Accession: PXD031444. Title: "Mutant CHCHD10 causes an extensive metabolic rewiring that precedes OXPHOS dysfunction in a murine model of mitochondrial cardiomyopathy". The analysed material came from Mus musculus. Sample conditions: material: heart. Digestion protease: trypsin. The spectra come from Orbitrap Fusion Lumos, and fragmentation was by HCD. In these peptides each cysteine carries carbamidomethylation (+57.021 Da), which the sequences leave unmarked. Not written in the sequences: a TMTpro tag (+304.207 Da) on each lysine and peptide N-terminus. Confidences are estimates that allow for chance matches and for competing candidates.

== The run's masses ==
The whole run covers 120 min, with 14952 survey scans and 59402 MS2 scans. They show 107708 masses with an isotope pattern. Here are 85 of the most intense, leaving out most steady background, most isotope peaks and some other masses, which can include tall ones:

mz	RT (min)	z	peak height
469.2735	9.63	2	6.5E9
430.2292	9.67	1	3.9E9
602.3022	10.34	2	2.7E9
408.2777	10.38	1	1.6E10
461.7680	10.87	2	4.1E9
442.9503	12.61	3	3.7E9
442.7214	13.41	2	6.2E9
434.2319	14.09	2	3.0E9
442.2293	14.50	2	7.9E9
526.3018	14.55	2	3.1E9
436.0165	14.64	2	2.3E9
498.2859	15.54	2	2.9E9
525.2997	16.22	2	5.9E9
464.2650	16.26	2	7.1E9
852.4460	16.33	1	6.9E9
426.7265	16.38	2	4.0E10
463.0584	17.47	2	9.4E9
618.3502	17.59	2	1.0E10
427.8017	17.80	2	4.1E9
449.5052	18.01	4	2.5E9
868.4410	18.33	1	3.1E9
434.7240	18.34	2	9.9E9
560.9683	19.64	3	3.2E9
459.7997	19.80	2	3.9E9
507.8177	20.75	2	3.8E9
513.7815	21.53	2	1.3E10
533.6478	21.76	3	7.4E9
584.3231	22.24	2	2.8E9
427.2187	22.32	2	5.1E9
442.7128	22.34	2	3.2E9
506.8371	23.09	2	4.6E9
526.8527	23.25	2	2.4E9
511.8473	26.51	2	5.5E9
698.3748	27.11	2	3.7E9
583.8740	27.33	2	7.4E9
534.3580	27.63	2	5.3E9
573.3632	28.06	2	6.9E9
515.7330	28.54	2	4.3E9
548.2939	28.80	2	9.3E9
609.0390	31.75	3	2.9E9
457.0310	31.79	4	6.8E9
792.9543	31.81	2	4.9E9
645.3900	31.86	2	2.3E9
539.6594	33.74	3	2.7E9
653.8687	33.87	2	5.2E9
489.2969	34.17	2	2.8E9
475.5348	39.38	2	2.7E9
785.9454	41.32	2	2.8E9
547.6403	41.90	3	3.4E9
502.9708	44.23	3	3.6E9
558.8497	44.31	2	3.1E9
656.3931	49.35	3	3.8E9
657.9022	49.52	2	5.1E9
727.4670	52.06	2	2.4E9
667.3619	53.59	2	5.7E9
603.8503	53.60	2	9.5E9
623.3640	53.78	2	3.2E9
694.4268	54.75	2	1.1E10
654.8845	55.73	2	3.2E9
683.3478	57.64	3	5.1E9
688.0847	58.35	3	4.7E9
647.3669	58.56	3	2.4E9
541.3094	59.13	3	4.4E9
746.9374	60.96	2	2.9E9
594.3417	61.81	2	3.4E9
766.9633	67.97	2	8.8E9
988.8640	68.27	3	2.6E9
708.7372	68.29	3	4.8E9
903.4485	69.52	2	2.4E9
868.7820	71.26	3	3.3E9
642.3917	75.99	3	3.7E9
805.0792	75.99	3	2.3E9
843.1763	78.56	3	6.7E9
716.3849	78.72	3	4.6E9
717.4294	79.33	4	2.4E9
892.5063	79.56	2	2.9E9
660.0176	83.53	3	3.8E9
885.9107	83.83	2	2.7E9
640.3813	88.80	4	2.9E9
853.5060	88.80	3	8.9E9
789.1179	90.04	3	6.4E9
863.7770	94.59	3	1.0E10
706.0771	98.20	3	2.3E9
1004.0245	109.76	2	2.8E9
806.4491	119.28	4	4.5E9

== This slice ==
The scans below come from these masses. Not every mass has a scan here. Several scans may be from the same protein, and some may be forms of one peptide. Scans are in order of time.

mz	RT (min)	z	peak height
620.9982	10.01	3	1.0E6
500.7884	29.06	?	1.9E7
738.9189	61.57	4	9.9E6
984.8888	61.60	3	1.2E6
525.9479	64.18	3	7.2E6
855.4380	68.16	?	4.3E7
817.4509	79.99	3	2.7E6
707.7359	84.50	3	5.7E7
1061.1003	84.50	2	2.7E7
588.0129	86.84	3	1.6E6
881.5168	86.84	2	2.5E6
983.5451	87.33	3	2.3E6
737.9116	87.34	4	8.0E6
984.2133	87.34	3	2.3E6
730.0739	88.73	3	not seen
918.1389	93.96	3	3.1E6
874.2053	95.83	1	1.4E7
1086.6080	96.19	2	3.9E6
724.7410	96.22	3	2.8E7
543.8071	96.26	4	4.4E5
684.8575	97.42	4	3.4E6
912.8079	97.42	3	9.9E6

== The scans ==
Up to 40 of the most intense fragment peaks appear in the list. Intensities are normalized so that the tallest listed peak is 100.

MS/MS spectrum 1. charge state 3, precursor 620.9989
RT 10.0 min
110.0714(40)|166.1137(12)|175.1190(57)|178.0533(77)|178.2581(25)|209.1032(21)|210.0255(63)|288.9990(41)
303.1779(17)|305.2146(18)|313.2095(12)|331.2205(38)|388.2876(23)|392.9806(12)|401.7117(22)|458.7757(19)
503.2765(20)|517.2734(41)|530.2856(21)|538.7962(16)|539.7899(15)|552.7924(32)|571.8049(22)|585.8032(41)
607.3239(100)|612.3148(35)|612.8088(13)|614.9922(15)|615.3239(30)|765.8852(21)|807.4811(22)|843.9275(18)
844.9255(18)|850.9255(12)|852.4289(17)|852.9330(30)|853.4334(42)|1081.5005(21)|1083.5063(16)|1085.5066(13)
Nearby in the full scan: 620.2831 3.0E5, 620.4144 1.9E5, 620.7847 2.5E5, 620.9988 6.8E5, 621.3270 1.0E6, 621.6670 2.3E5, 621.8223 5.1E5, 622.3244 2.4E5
Identified fragments:
| m/z | ion |
|---|---|
| 175.1190 | y1 +R |
| 331.2205 | y2 +R |
| 166.1137 | y2²⁺ |
| 401.7117 | y6²⁺ |
| 807.4811 | b4 |
| 530.2856 | b6²⁺ +HD |
| 765.8852 | b10²⁺ |
| 843.9275 | b11²⁺ +R |
| 313.2095 | y2-H2O |
| 585.8032 | b7-NH3²⁺ |
| 614.9922 | parent-H2O³⁺ |
| 615.3239 | parent-NH3³⁺ |
| 110.0714 | Imm-H |
| 305.2146 | tag ion |
Leading candidate: H(ox)HVLHDQEVDRR (less likely, 15%); alternatively HH(ox)VLHDQEVDRR (less likely, 15%)
The peaks do not settle the modification site.
Source protein: 2-oxoglutarate dehydrogenase-like, mitochondrial (Ogdhl, E9Q7L0), if the peptide is right

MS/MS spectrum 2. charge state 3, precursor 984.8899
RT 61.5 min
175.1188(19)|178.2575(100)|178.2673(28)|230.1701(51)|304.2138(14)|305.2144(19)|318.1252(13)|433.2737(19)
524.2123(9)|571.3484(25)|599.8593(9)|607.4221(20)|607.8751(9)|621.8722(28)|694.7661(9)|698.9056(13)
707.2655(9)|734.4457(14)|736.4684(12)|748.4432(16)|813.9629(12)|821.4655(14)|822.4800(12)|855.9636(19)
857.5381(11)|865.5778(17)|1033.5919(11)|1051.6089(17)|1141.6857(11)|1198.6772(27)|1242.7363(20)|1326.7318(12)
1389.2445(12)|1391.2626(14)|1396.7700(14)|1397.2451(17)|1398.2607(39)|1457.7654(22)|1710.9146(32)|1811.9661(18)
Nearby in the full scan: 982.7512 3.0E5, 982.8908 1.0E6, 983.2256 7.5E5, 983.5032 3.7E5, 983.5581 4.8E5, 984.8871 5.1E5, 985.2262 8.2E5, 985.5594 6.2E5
Identified fragments:
| m/z | ion |
|---|---|
| 175.1188 | y1 +R |
| 607.4221 | y2 +K |
| 304.2138 | y2²⁺ |
| 736.4684 | y3 +E |
| 1051.6089 | y6 +SVE |
| 1198.6772 | y7 +F |
| 1326.7318 | y8 +Q |
| 1457.7654 | y9 +M |
| 1710.9146 | y12 +PGV |
| 855.9636 | y12²⁺ |
| 1811.9661 | y13 +T |
| 433.2737 | b1 +Q |
| 865.5778 | b2 +K |
| 1141.6857 | b4 +FE |
| 571.3484 | b4²⁺ |
| 1242.7363 | b5 +T |
| 621.8722 | b5²⁺ |
| 698.9056 | b7²⁺ +PG |
| 748.4432 | b8²⁺ +V |
| 813.9629 | b9²⁺ +M |
| 1033.5919 | y6-H2O |
| 305.2144 | tag ion |
Leading candidate: QKFETPGVMQFSVEEKR (almost certain, 99%)
Source protein: 2-oxoglutarate dehydrogenase-like, mitochondrial (Ogdhl, E9Q7L0)

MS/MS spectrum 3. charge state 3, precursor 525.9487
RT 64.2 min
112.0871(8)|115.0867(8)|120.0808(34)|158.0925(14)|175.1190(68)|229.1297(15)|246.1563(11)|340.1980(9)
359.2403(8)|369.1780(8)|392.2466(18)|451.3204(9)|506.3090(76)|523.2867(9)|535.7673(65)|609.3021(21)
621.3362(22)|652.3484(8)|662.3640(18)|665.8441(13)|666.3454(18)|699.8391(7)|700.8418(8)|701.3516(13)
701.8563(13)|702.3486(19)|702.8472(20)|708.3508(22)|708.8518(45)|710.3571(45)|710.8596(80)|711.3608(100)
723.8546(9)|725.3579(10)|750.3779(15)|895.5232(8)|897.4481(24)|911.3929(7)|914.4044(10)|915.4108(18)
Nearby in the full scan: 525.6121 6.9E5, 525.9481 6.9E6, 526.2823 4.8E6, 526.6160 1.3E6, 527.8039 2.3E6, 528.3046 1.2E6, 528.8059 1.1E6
Identified fragments:
| m/z | ion |
|---|---|
| 175.1190 | y1 +R |
| 246.1563 | y2 +A |
| 359.2403 | y3 +L |
| 506.3090 | y4 +F |
| 621.3362 | y5 +D |
| 750.3779 | y6 +E |
| 897.4481 | y7 +F |
| 392.2466 | b1 +S |
| 523.2867 | b2 +M |
| 340.1980 | b3²⁺ +R |
| 535.7673 | b6²⁺ +FED |
| 609.3021 | b7²⁺ +F |
| 665.8441 | b8²⁺ +L |
| 158.0925 | y1-NH3 |
| 229.1297 | y2-NH3 |
| 662.3640 | b3-NH3 |
| 112.0871 | Imm-R-NH3 |
| 120.0808 | Imm-F |
| 666.3454 | b8²⁺ M+1 |
Leading candidate: SMRFEDFLAR (almost certain, 99%)
Source protein: 2-oxoglutarate dehydrogenase-like, mitochondrial (Ogdhl, E9Q7L0)

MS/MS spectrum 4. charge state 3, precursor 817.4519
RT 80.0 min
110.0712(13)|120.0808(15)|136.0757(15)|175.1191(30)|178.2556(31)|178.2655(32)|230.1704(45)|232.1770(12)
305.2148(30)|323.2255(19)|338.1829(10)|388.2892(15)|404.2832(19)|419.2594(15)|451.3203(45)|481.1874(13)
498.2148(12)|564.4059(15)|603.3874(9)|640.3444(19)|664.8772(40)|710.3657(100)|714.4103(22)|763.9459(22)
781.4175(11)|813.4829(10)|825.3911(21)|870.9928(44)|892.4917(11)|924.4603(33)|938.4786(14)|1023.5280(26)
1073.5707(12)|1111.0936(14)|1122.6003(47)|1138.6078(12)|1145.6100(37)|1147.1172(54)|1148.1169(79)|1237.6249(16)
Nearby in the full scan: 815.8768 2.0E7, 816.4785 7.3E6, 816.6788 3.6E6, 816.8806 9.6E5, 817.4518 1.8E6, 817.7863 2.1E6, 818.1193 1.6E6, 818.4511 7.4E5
Identified fragments:
| m/z | ion |
|---|---|
| 175.1191 | y1 +R |
| 338.1829 | y2 +Y |
| 498.2148 | y3 +C |
| 710.3657 | y5 +LV |
| 825.3911 | y6 +D |
| 924.4603 | y7 +V |
| 1023.5280 | y8 +V |
| 1122.6003 | y9 +V |
| 1237.6249 | y10 +D |
| 892.4917 | y12²⁺ +NK |
| 419.2594 | b1 +N |
| 781.4175 | b4 +TFN |
| 664.8772 | b6²⁺ +KD |
| 714.4103 | b7²⁺ +V |
| 763.9459 | b8²⁺ +V |
| 813.4829 | b9²⁺ +V |
| 870.9928 | b10²⁺ +D |
| 1138.6078 | b14²⁺ |
| 481.1874 | y3-NH3 |
| 120.0808 | Imm-F |
| 136.0757 | Imm-Y |
| 305.2148 | tag ion |
Leading candidate: NTFNKDVVVDLVCYR (almost certain, 99%)
Source protein: 2-oxoglutarate dehydrogenase-like, mitochondrial (Ogdhl, E9Q7L0)

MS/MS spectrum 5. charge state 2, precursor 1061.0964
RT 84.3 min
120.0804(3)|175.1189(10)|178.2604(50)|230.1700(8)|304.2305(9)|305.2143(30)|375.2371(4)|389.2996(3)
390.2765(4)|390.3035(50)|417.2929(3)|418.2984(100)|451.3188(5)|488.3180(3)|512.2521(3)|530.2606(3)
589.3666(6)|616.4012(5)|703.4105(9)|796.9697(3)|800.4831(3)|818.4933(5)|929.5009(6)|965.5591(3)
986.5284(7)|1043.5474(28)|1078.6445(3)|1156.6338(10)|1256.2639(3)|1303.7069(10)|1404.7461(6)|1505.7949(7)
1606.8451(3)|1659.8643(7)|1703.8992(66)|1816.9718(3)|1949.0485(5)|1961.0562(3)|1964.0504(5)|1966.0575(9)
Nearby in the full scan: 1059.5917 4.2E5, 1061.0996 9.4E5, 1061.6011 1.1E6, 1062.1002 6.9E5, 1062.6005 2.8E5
Identified fragments:
| m/z | ion |
|---|---|
| 175.1189 | y1 +R |
| 375.2371 | y3 +SL |
| 488.3180 | y4 +L |
| 589.3666 | y5 +T |
| 703.4105 | y6 +N |
| 929.5009 | y8 +PE |
| 986.5284 | y9 +G |
| 1043.5474 | y10 +G |
| 1156.6338 | y11 +I |
| 1303.7069 | y12 +F |
| 1404.7461 | y13 +T |
| 1505.7949 | y14 +T |
| 1606.8451 | y15 +T |
| 1703.8992 | y16 +P |
| 418.2984 | b1 +L |
| 616.4012 | b3 +PT |
| 818.4933 | b5 +TT |
| 965.5591 | b6 +F |
| 1078.6445 | b7 +I |
| 800.4831 | b5-H2O |
| 1816.9718 | b15-NH3 |
| 390.3035 | a1 |
| 120.0804 | Imm-F |
| 305.2143 | tag ion |
Leading candidate: LPTTTFIGGPENTLSLR (almost certain, 99%)
Source protein: 2-oxoglutarate dehydrogenase-like, mitochondrial (Ogdhl, E9Q7L0)

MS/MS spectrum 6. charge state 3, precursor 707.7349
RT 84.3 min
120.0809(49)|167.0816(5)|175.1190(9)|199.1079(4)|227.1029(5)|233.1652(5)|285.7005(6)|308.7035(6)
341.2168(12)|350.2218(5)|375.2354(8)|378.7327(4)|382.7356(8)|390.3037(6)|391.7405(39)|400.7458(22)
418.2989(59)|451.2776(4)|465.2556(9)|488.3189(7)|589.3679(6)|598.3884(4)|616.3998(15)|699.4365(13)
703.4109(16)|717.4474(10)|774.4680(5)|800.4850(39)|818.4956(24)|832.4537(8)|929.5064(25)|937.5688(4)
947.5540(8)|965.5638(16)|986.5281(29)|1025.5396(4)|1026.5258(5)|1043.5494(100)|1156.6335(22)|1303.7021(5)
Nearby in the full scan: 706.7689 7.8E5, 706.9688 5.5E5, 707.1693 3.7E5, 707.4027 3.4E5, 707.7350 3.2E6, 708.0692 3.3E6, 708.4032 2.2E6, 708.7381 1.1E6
Same neutral mass as scan 5, in a different charge state and at about the same time. Recurring here: that scan's y4, y5, y6, y8, y9, y10, y11 and y12.
Identified fragments:
| m/z | ion |
|---|---|
| 175.1190 | y1 +R |
| 375.2354 | y3 +SL |
| 488.3189 | y4 +L |
| 589.3679 | y5 +T |
| 703.4109 | y6 +N |
| 832.4537 | y7 +E |
| 929.5064 | y8 +P |
| 465.2556 | y8²⁺ |
| 986.5281 | y9 +G |
| 1043.5494 | y10 +G |
| 1156.6335 | y11 +I |
| 1303.7021 | y12 +F |
| 418.2989 | b1 +L |
| 616.3998 | b3 +PT |
| 717.4474 | b4 +T |
| 818.4956 | b5 +T |
| 965.5638 | b6 +F |
| 1025.5396 | y10-H2O |
| 1026.5258 | y10-NH3 |
| 598.3884 | b3-H2O |
| 699.4365 | b4-H2O |
| 800.4850 | b5-H2O |
| 947.5540 | b6-H2O |
| 390.3037 | a1 |
| 937.5688 | a6 |
| 199.1079 | internal PT |
| 227.1029 | internal PE |
| 120.0809 | Imm-F |
Leading candidate: LPTTTFIGGPENTLSLR (almost certain, 99%)
Source protein: 2-oxoglutarate dehydrogenase-like, mitochondrial (Ogdhl, E9Q7L0)

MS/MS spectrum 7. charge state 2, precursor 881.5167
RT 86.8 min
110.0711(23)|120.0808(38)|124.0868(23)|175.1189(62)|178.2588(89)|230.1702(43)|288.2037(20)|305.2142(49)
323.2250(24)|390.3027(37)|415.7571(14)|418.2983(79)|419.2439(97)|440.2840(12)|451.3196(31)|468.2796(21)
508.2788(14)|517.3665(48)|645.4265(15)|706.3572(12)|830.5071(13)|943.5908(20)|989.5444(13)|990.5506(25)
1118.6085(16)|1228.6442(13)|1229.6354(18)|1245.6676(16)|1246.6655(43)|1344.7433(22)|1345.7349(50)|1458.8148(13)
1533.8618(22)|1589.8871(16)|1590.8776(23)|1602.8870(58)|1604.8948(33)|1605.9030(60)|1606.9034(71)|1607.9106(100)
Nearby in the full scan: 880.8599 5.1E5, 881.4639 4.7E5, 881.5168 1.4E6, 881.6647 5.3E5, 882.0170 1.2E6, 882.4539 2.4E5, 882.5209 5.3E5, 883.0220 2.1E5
Identified fragments:
| m/z | ion |
|---|---|
| 175.1189 | y1 +R |
| 288.2037 | y2 +L |
| 419.2439 | y3 +M |
| 706.3572 | y6 +TAD |
| 989.5444 | y9 +GLL |
| 1245.6676 | y11 +QQ |
| 1344.7433 | y12 +V |
| 418.2983 | b1 +L |
| 517.3665 | b2 +V |
| 645.4265 | b3 +Q |
| 830.5071 | b5 +QG |
| 943.5908 | b6 +L |
| 1228.6442 | y11-NH3 |
| 390.3027 | a1 |
| 305.2142 | tag ion |
Leading candidate: LVQQGLLTADMLR (almost certain, 99%)
Source protein: ATP-dependent RNA helicase SUPV3L1, mitochondrial (Supv3l1, Q80YD1)

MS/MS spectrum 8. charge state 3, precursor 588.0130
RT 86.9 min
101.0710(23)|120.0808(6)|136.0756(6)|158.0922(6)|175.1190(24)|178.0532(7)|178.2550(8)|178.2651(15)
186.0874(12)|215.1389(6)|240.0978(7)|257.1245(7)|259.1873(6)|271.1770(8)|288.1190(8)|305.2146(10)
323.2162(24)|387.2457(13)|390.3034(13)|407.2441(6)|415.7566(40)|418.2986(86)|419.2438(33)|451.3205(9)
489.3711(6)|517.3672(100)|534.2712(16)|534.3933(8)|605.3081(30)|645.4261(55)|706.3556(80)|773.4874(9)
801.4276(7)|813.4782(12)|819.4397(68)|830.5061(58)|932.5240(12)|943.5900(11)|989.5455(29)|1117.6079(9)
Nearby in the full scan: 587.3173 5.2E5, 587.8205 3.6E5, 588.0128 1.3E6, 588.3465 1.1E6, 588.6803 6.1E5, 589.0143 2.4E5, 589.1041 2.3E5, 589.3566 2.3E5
The same neutral mass as scan 7, at another charge and at about the same time. Recurring here: scan 7's b2, b3, b5, b6, y1, y3, y6 and y9.
Identified fragments:
| m/z | ion |
|---|---|
| 175.1190 | y1 +R |
| 419.2438 | y3 +ML |
| 534.2712 | y4 +D |
| 605.3081 | y5 +A |
| 706.3556 | y6 +T |
| 819.4397 | y7 +L |
| 932.5240 | y8 +L |
| 989.5455 | y9 +G |
| 1117.6079 | y10 +Q |
| 418.2986 | b1 +L |
| 517.3672 | b2 +V |
| 645.4261 | b3 +Q |
| 773.4874 | b4 +Q |
| 830.5061 | b5 +G |
| 943.5900 | b6 +L |
| 158.0922 | y1-NH3 |
| 271.1770 | y2-NH3 |
| 801.4276 | y7-H2O |
| 813.4782 | b5-NH3 |
| 390.3034 | a1 |
| 489.3711 | a2 |
| 186.0874 | internal QG |
| 215.1389 | internal LT |
| 257.1245 | internal QQ |
| 288.1190 | internal TAD |
| 101.0710 | Imm-Q |
| 305.2146 | tag ion |
Leading candidate: LVQQGLLTADMLR (almost certain, 99%)
Source protein: ATP-dependent RNA helicase SUPV3L1, mitochondrial (Supv3l1, Q80YD1)

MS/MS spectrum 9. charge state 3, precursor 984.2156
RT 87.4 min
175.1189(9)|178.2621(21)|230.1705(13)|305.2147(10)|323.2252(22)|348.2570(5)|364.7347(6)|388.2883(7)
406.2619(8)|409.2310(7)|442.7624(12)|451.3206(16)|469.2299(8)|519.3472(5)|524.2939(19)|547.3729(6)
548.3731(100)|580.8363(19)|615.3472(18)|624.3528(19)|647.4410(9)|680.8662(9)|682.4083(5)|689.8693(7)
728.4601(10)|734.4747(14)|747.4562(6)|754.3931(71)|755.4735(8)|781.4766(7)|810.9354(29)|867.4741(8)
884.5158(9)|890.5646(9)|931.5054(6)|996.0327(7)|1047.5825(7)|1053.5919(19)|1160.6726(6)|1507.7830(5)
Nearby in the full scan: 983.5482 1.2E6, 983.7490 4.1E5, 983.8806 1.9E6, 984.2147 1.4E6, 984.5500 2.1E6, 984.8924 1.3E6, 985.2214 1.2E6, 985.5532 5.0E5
Identified fragments:
| m/z | ion |
|---|---|
| 175.1189 | y1 +R |
| 409.2310 | y3 +PH |
| 406.2619 | b1 +T |
| 519.3472 | b2 +I |
| 747.4562 | b4 +ID |
| 305.2147 | tag ion |
Leading candidate: TIIDKSSEMGIENVILGMPHR at M+2 (highly likely, 85%)
Source protein: 2-oxoglutarate dehydrogenase-like, mitochondrial (Ogdhl, E9Q7L0)

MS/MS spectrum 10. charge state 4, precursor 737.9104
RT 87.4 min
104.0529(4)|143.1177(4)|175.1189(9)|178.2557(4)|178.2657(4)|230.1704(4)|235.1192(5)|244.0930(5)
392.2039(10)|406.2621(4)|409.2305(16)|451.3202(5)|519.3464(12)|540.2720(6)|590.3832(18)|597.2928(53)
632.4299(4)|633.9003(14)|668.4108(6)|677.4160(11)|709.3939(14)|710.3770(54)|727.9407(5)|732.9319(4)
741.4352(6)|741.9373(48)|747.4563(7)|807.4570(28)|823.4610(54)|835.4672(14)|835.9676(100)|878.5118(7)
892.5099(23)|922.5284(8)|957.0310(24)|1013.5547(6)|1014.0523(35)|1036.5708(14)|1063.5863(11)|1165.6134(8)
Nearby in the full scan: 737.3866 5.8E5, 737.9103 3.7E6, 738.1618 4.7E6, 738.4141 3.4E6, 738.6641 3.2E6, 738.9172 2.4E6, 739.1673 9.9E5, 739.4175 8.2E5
Identified fragments:
| m/z | ion |
|---|---|
| 175.1189 | y1 +R |
| 409.2305 | y3 +PH |
| 540.2720 | y4 +M |
| 597.2928 | y5 +G |
| 710.3770 | y6 +L |
| 823.4610 | y7 +I |
| 922.5284 | y8 +V |
| 1036.5708 | y9 +N |
| 1165.6134 | y10 +E |
| 406.2621 | b1 +T |
| 519.3464 | b2 +I |
| 632.4299 | b3 +I |
| 747.4563 | b4 +D |
| 590.3832 | b5²⁺ +K |
| 633.9003 | b6²⁺ +S |
| 677.4160 | b7²⁺ +S |
| 741.9373 | b8²⁺ +E |
| 807.4570 | b9²⁺ +M |
| 835.9676 | b10²⁺ +G |
| 892.5099 | b11²⁺ +I |
| 957.0310 | b12²⁺ +E |
| 1014.0523 | b13²⁺ +N |
| 1063.5863 | b14²⁺ +V |
| 392.2039 | y3-NH3 |
| 668.4108 | b7-H2O²⁺ |
| 732.9319 | b8-H2O²⁺ |
| 235.1192 | internal PH |
| 244.0930 | internal EN |
| 104.0529 | Imm-M |
Leading candidate: TIIDKSSEMGIENVILGMPHR (almost certain, 99%)
Source protein: 2-oxoglutarate dehydrogenase-like, mitochondrial (Ogdhl, E9Q7L0)

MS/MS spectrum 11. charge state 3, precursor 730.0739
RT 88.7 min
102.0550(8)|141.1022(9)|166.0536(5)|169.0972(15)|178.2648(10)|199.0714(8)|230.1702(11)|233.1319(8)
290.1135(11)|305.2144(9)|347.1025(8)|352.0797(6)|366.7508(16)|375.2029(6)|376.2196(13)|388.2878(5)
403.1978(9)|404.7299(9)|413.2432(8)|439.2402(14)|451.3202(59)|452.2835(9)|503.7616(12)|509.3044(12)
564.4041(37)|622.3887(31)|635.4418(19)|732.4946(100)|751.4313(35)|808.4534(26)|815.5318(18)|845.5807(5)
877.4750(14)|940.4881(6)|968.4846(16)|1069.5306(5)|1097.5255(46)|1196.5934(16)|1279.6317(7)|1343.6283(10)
Identified fragments:
| m/z | ion |
|---|---|
| 451.3202 | y1 +K |
| 564.4041 | y2 +L |
| 635.4418 | y3 +A |
| 732.4946 | y4 +P |
| 366.7508 | y4²⁺ |
| 845.5807 | y5 +I |
| 452.2835 | b1 +F |
| 509.3044 | b2 +G |
| 622.3887 | b3 +L |
| 751.4313 | b4 +E |
| 808.4534 | b5 +G |
| 968.4846 | b6 +C |
| 1097.5255 | b7 +E |
| 1196.5934 | b8 +V |
| 1343.6283 | b9 +M(ox) |
| 1279.6317 | b9-CH4SO |
| 940.4881 | a6 |
| 1069.5306 | a7 |
| 141.1022 | internal PA-CO |
| 169.0972 | internal PA |
| 347.1025 | internal EGC |
| 102.0550 | Imm-E |
| 305.2144 | tag ion |
Leading candidate: FGLEGCEVM(ox)IPALK (almost certain, 99%)
Source protein: 2-oxoglutarate dehydrogenase-like, mitochondrial (Ogdhl, E9Q7L0)

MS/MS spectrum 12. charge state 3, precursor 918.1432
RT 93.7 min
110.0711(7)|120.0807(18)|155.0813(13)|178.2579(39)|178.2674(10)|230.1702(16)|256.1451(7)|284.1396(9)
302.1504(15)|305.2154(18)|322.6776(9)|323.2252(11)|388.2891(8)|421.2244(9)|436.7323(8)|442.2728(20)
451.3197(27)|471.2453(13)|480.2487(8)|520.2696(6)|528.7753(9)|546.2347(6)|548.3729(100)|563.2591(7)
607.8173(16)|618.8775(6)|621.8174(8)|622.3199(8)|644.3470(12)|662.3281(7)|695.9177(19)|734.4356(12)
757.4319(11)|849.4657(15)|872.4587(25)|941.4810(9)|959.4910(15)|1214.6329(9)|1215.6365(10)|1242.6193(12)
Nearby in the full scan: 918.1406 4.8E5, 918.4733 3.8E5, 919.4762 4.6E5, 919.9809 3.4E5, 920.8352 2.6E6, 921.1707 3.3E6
Identified fragments:
| m/z | ion |
|---|---|
| 451.3197 | y1 +K |
| 548.3729 | y2 +P |
| 734.4356 | y4 +GE |
| 849.4657 | y5 +D |
| 442.2728 | b1 +H |
| 644.3470 | b2 +W(ox) |
| 322.6776 | b2²⁺ |
| 757.4319 | b3 +L |
| 872.4587 | b4 +D |
| 436.7323 | b4²⁺ |
| 959.4910 | b5 +S |
| 480.2487 | b5²⁺ |
| 528.7753 | b6²⁺ +P |
| 1242.6193 | b7 +W |
| 621.8174 | b7²⁺ |
| 941.4810 | b5-H2O |
| 471.2453 | b5-H2O²⁺ |
| 1214.6329 | a7 |
| 155.0813 | internal PG |
| 256.1451 | internal PW-CO |
| 284.1396 | internal PW |
| 302.1504 | internal PGF |
| 563.2591 | internal PGFFN |
| 662.3281 | internal PGFFNV |
| 110.0711 | Imm-H |
| 120.0807 | Imm-F |
| 305.2154 | tag ion |
| 622.3199 | b7²⁺ M+1 |
| 1215.6365 | a7 M+1 |
Leading candidate: HW(ox)LDSPWPGFFNVDGEPK (highly likely, 90%)
Source protein: 2-oxoglutarate dehydrogenase-like, mitochondrial (Ogdhl, E9Q7L0)

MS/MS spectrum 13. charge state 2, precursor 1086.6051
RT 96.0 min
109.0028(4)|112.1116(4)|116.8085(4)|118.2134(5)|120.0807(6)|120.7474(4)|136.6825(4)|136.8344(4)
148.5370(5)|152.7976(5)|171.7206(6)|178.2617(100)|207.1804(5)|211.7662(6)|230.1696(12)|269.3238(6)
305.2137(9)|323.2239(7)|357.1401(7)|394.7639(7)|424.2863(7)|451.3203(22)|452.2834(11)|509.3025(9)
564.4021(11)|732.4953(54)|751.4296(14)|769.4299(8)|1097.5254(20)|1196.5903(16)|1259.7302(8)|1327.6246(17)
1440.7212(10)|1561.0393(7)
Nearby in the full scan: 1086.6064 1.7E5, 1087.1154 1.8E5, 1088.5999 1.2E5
Against scan 11, this peptide measures about 16.00 Da lighter. The peaks in common include scan 11's b1, b2, b4, b7, b8, y1, y2 and y4. Shifted by that mass: that scan's b9 to 1327.6246.
Identified fragments:
| m/z | ion |
|---|---|
| 451.3203 | y1 +K |
| 564.4021 | y2 +L |
| 732.4953 | y4 +PA |
| 452.2834 | b1 +F |
| 509.3025 | b2 +G |
| 751.4296 | b4 +LE |
| 1097.5254 | b7 +GCE |
| 1196.5903 | b8 +V |
| 1327.6246 | b9 +M |
| 1440.7212 | b10 +I |
| 424.2863 | a1 |
| 120.0807 | Imm-F |
| 305.2137 | tag ion |
Leading candidate: FGLEGCEVMIPALK (almost certain, 99%)
Source protein: 2-oxoglutarate dehydrogenase-like, mitochondrial (Ogdhl, E9Q7L0)

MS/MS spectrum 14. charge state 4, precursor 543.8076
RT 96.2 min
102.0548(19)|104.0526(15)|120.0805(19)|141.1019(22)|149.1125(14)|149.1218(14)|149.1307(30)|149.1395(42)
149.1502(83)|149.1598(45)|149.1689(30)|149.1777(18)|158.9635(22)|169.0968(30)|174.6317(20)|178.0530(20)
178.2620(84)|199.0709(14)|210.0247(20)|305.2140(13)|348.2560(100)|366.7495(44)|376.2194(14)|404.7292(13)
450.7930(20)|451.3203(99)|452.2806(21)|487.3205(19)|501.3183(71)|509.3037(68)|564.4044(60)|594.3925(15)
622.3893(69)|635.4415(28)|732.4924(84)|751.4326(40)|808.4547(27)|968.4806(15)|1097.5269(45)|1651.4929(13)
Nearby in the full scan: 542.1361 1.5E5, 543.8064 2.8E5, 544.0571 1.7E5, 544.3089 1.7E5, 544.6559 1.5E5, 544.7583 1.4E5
Same neutral mass as scan 13, in a different charge state and at about the same time. Recurring here: scan 13's b1, b2, b4, b7, y1, y2 and y4.
Identified fragments:
| m/z | ion |
|---|---|
| 451.3203 | y1 +K |
| 564.4044 | y2 +L |
| 635.4415 | y3 +A |
| 732.4924 | y4 +P |
| 366.7495 | y4²⁺ |
| 452.2806 | b1 +F |
| 509.3037 | b2 +G |
| 622.3893 | b3 +L |
| 751.4326 | b4 +E |
| 808.4547 | b5 +G |
| 968.4806 | b6 +C |
| 1097.5269 | b7 +E |
| 594.3925 | a3 |
| 141.1019 | internal PA-CO |
| 169.0968 | internal PA |
| 102.0548 | Imm-E |
| 104.0526 | Imm-M |
| 120.0805 | Imm-F |
| 305.2140 | tag ion |
Leading candidate: FGLEGCEVMIPALK (almost certain, 99%)
Source protein: 2-oxoglutarate dehydrogenase-like, mitochondrial (Ogdhl, E9Q7L0)

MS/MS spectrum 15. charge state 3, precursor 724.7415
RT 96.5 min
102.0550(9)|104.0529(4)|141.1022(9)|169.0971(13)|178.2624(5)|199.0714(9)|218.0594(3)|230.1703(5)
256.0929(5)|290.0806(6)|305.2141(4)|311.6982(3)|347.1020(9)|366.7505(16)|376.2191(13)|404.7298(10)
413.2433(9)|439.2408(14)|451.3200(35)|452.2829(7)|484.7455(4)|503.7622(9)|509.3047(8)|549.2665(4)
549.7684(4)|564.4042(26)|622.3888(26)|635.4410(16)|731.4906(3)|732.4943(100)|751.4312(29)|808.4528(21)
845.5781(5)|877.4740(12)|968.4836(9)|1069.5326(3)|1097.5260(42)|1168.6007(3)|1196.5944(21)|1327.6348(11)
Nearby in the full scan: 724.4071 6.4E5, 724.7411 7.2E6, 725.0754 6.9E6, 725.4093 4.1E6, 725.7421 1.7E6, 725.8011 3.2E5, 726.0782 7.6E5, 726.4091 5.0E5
The same neutral mass as scan 14, at another charge and at about the same time. The peaks in common include scan 14's b5, b6, b7, y1, y2, y3, y4 and y4²⁺.
Identified fragments:
| m/z | ion |
|---|---|
| 451.3200 | y1 +K |
| 564.4042 | y2 +L |
| 635.4410 | y3 +A |
| 732.4943 | y4 +P |
| 366.7505 | y4²⁺ |
| 845.5781 | y5 +I |
| 452.2829 | b1 +F |
| 509.3047 | b2 +G |
| 622.3888 | b3 +L |
| 751.4312 | b4 +E |
| 808.4528 | b5 +G |
| 968.4836 | b6 +C |
| 1097.5260 | b7 +E |
| 1196.5944 | b8 +V |
| 1327.6348 | b9 +M |
| 1069.5326 | a7 |
| 1168.6007 | a8 |
| 141.1022 | internal PA-CO |
| 169.0971 | internal PA |
| 218.0594 | internal GC |
| 290.0806 | internal CE |
| 347.1020 | internal EGC |
| 102.0550 | Imm-E |
| 104.0529 | Imm-M |
| 305.2141 | tag ion |
Leading candidate: FGLEGCEVMIPALK (almost certain, 99%)
Source protein: 2-oxoglutarate dehydrogenase-like, mitochondrial (Ogdhl, E9Q7L0)

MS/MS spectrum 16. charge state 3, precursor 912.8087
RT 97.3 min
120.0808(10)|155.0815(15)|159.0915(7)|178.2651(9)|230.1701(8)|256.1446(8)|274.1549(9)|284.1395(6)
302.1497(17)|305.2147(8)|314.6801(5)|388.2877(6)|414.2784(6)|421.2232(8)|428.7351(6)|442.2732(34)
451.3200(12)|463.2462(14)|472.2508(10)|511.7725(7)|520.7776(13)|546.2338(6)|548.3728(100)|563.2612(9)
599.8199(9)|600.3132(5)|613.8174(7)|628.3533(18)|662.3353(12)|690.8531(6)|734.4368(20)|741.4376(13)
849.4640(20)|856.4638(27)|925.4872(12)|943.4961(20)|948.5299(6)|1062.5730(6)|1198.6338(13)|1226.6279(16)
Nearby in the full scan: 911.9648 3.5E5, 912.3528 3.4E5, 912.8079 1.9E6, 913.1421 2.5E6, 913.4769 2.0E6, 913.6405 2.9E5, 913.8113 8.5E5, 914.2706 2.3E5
Against scan 12, the neutral mass is about 16.00 Da lighter. The peaks in common include scan 12's b1, y1, y2, y4 and y5. Shifted by that mass, divided by the ion's charge: scan 12's b2 to 628.3533, b2²⁺ to 314.6801, b3 to 741.4376, b4 to 856.4638, b4²⁺ to 428.7351.
Identified fragments:
| m/z | ion |
|---|---|
| 451.3200 | y1 +K |
| 548.3728 | y2 +P |
| 734.4368 | y4 +GE |
| 849.4640 | y5 +D |
| 948.5299 | y6 +V |
| 1062.5730 | y7 +N |
| 442.2732 | b1 +H |
| 628.3533 | b2 +W |
| 314.6801 | b2²⁺ |
| 741.4376 | b3 +L |
| 856.4638 | b4 +D |
| 428.7351 | b4²⁺ |
| 943.4961 | b5 +S |
| 472.2508 | b5²⁺ |
| 520.7776 | b6²⁺ +P |
| 1226.6279 | b7 +W |
| 613.8174 | b7²⁺ |
| 690.8531 | b9²⁺ +PG |
| 925.4872 | b5-H2O |
| 463.2462 | b5-H2O²⁺ |
| 511.7725 | b6-H2O²⁺ |
| 414.2784 | a1 |
| 1198.6338 | a7 |
| 155.0815 | internal PG |
| 256.1446 | internal PW-CO |
| 284.1395 | internal PW |
| 302.1497 | internal PGF |
| 563.2612 | internal PGFFN |
| 120.0808 | Imm-F |
| 159.0915 | Imm-W |
| 305.2147 | tag ion |
Leading candidate: HWLDSPWPGFFNVDGEPK (almost certain, 99%)
Source protein: 2-oxoglutarate dehydrogenase-like, mitochondrial (Ogdhl, E9Q7L0)

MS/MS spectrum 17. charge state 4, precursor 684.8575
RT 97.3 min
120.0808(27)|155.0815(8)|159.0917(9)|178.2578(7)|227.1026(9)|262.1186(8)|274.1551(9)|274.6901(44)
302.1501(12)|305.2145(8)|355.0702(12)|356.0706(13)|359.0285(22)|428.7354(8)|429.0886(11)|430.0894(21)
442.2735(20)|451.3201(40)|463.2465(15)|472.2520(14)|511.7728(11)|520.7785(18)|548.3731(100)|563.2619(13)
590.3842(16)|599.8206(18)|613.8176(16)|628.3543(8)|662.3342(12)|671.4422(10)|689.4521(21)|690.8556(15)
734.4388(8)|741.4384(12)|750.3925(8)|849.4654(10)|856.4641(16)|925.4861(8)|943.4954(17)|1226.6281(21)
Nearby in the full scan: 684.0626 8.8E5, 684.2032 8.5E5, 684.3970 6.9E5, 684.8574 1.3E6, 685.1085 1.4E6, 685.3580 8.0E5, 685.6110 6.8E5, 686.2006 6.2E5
Same neutral mass as scan 16, in a different charge state and at about the same time. Recurring here: scan 16's b6²⁺, b7, b7²⁺, b9²⁺, y1, y2, y4 and y5.
Identified fragments:
| m/z | ion |
|---|---|
| 451.3201 | y1 +K |
| 548.3731 | y2 +P |
| 274.6901 | y2²⁺ |
| 734.4388 | y4 +GE |
| 849.4654 | y5 +D |
| 442.2735 | b1 +H |
| 628.3543 | b2 +W |
| 741.4384 | b3 +L |
| 856.4641 | b4 +D |
| 428.7354 | b4²⁺ |
| 943.4954 | b5 +S |
| 472.2520 | b5²⁺ |
| 520.7785 | b6²⁺ +P |
| 1226.6281 | b7 +W |
| 613.8176 | b7²⁺ |
| 690.8556 | b9²⁺ +PG |
| 925.4861 | b5-H2O |
| 463.2465 | b5-H2O²⁺ |
| 511.7728 | b6-H2O²⁺ |
| 155.0815 | internal PG |
| 227.1026 | internal EP |
| 262.1186 | internal FN |
| 302.1501 | internal PGF |
| 563.2619 | internal PGFFN |
| 662.3342 | internal PGFFNV |
| 120.0808 | Imm-F |
| 159.0917 | Imm-W |
| 305.2145 | tag ion |
Leading candidate: HWLDSPWPGFFNVDGEPK (almost certain, 99%)
Source protein: 2-oxoglutarate dehydrogenase-like, mitochondrial (Ogdhl, E9Q7L0)

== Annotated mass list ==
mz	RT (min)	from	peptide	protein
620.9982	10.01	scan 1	H(ox)HVLHDQEVDRR (only a guess)	Ogdhl, if the peptide is right
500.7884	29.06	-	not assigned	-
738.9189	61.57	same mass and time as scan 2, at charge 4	QKFETPGVMQFSVEEKR	Ogdhl
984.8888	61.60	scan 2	QKFETPGVMQFSVEEKR	Ogdhl
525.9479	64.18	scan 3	SMRFEDFLAR	Ogdhl
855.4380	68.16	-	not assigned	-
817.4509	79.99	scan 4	NTFNKDVVVDLVCYR	Ogdhl
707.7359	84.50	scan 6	LPTTTFIGGPENTLSLR	Ogdhl
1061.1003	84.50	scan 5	LPTTTFIGGPENTLSLR	Ogdhl
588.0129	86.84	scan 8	LVQQGLLTADMLR	Supv3l1
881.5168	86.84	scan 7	LVQQGLLTADMLR	Supv3l1
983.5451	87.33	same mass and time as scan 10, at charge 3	TIIDKSSEMGIENVILGMPHR	Ogdhl
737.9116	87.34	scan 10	TIIDKSSEMGIENVILGMPHR	Ogdhl
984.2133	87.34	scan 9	TIIDKSSEMGIENVILGMPHR at M+2	Ogdhl
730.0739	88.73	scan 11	FGLEGCEVM(ox)IPALK	Ogdhl
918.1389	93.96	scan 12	HW(ox)LDSPWPGFFNVDGEPK	Ogdhl
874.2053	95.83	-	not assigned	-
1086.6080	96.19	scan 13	FGLEGCEVMIPALK	Ogdhl
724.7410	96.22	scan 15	FGLEGCEVMIPALK	Ogdhl
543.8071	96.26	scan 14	FGLEGCEVMIPALK	Ogdhl
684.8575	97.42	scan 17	HWLDSPWPGFFNVDGEPK	Ogdhl
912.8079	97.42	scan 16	HWLDSPWPGFFNVDGEPK	Ogdhl

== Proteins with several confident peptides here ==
- Scans 2, 3, 4, 5, 6, 9, 10, 11, 12, 13, 14, 15, 16 and 17: 7 peptides of 2-oxoglutarate dehydrogenase-like, mitochondrial (Ogdhl, E9Q7L0). These scans cover residues 194-210, 242-258, 267-276, 284-318, 501-515 and 589-606 of its 1029 residues. Scan 1 may belong here too.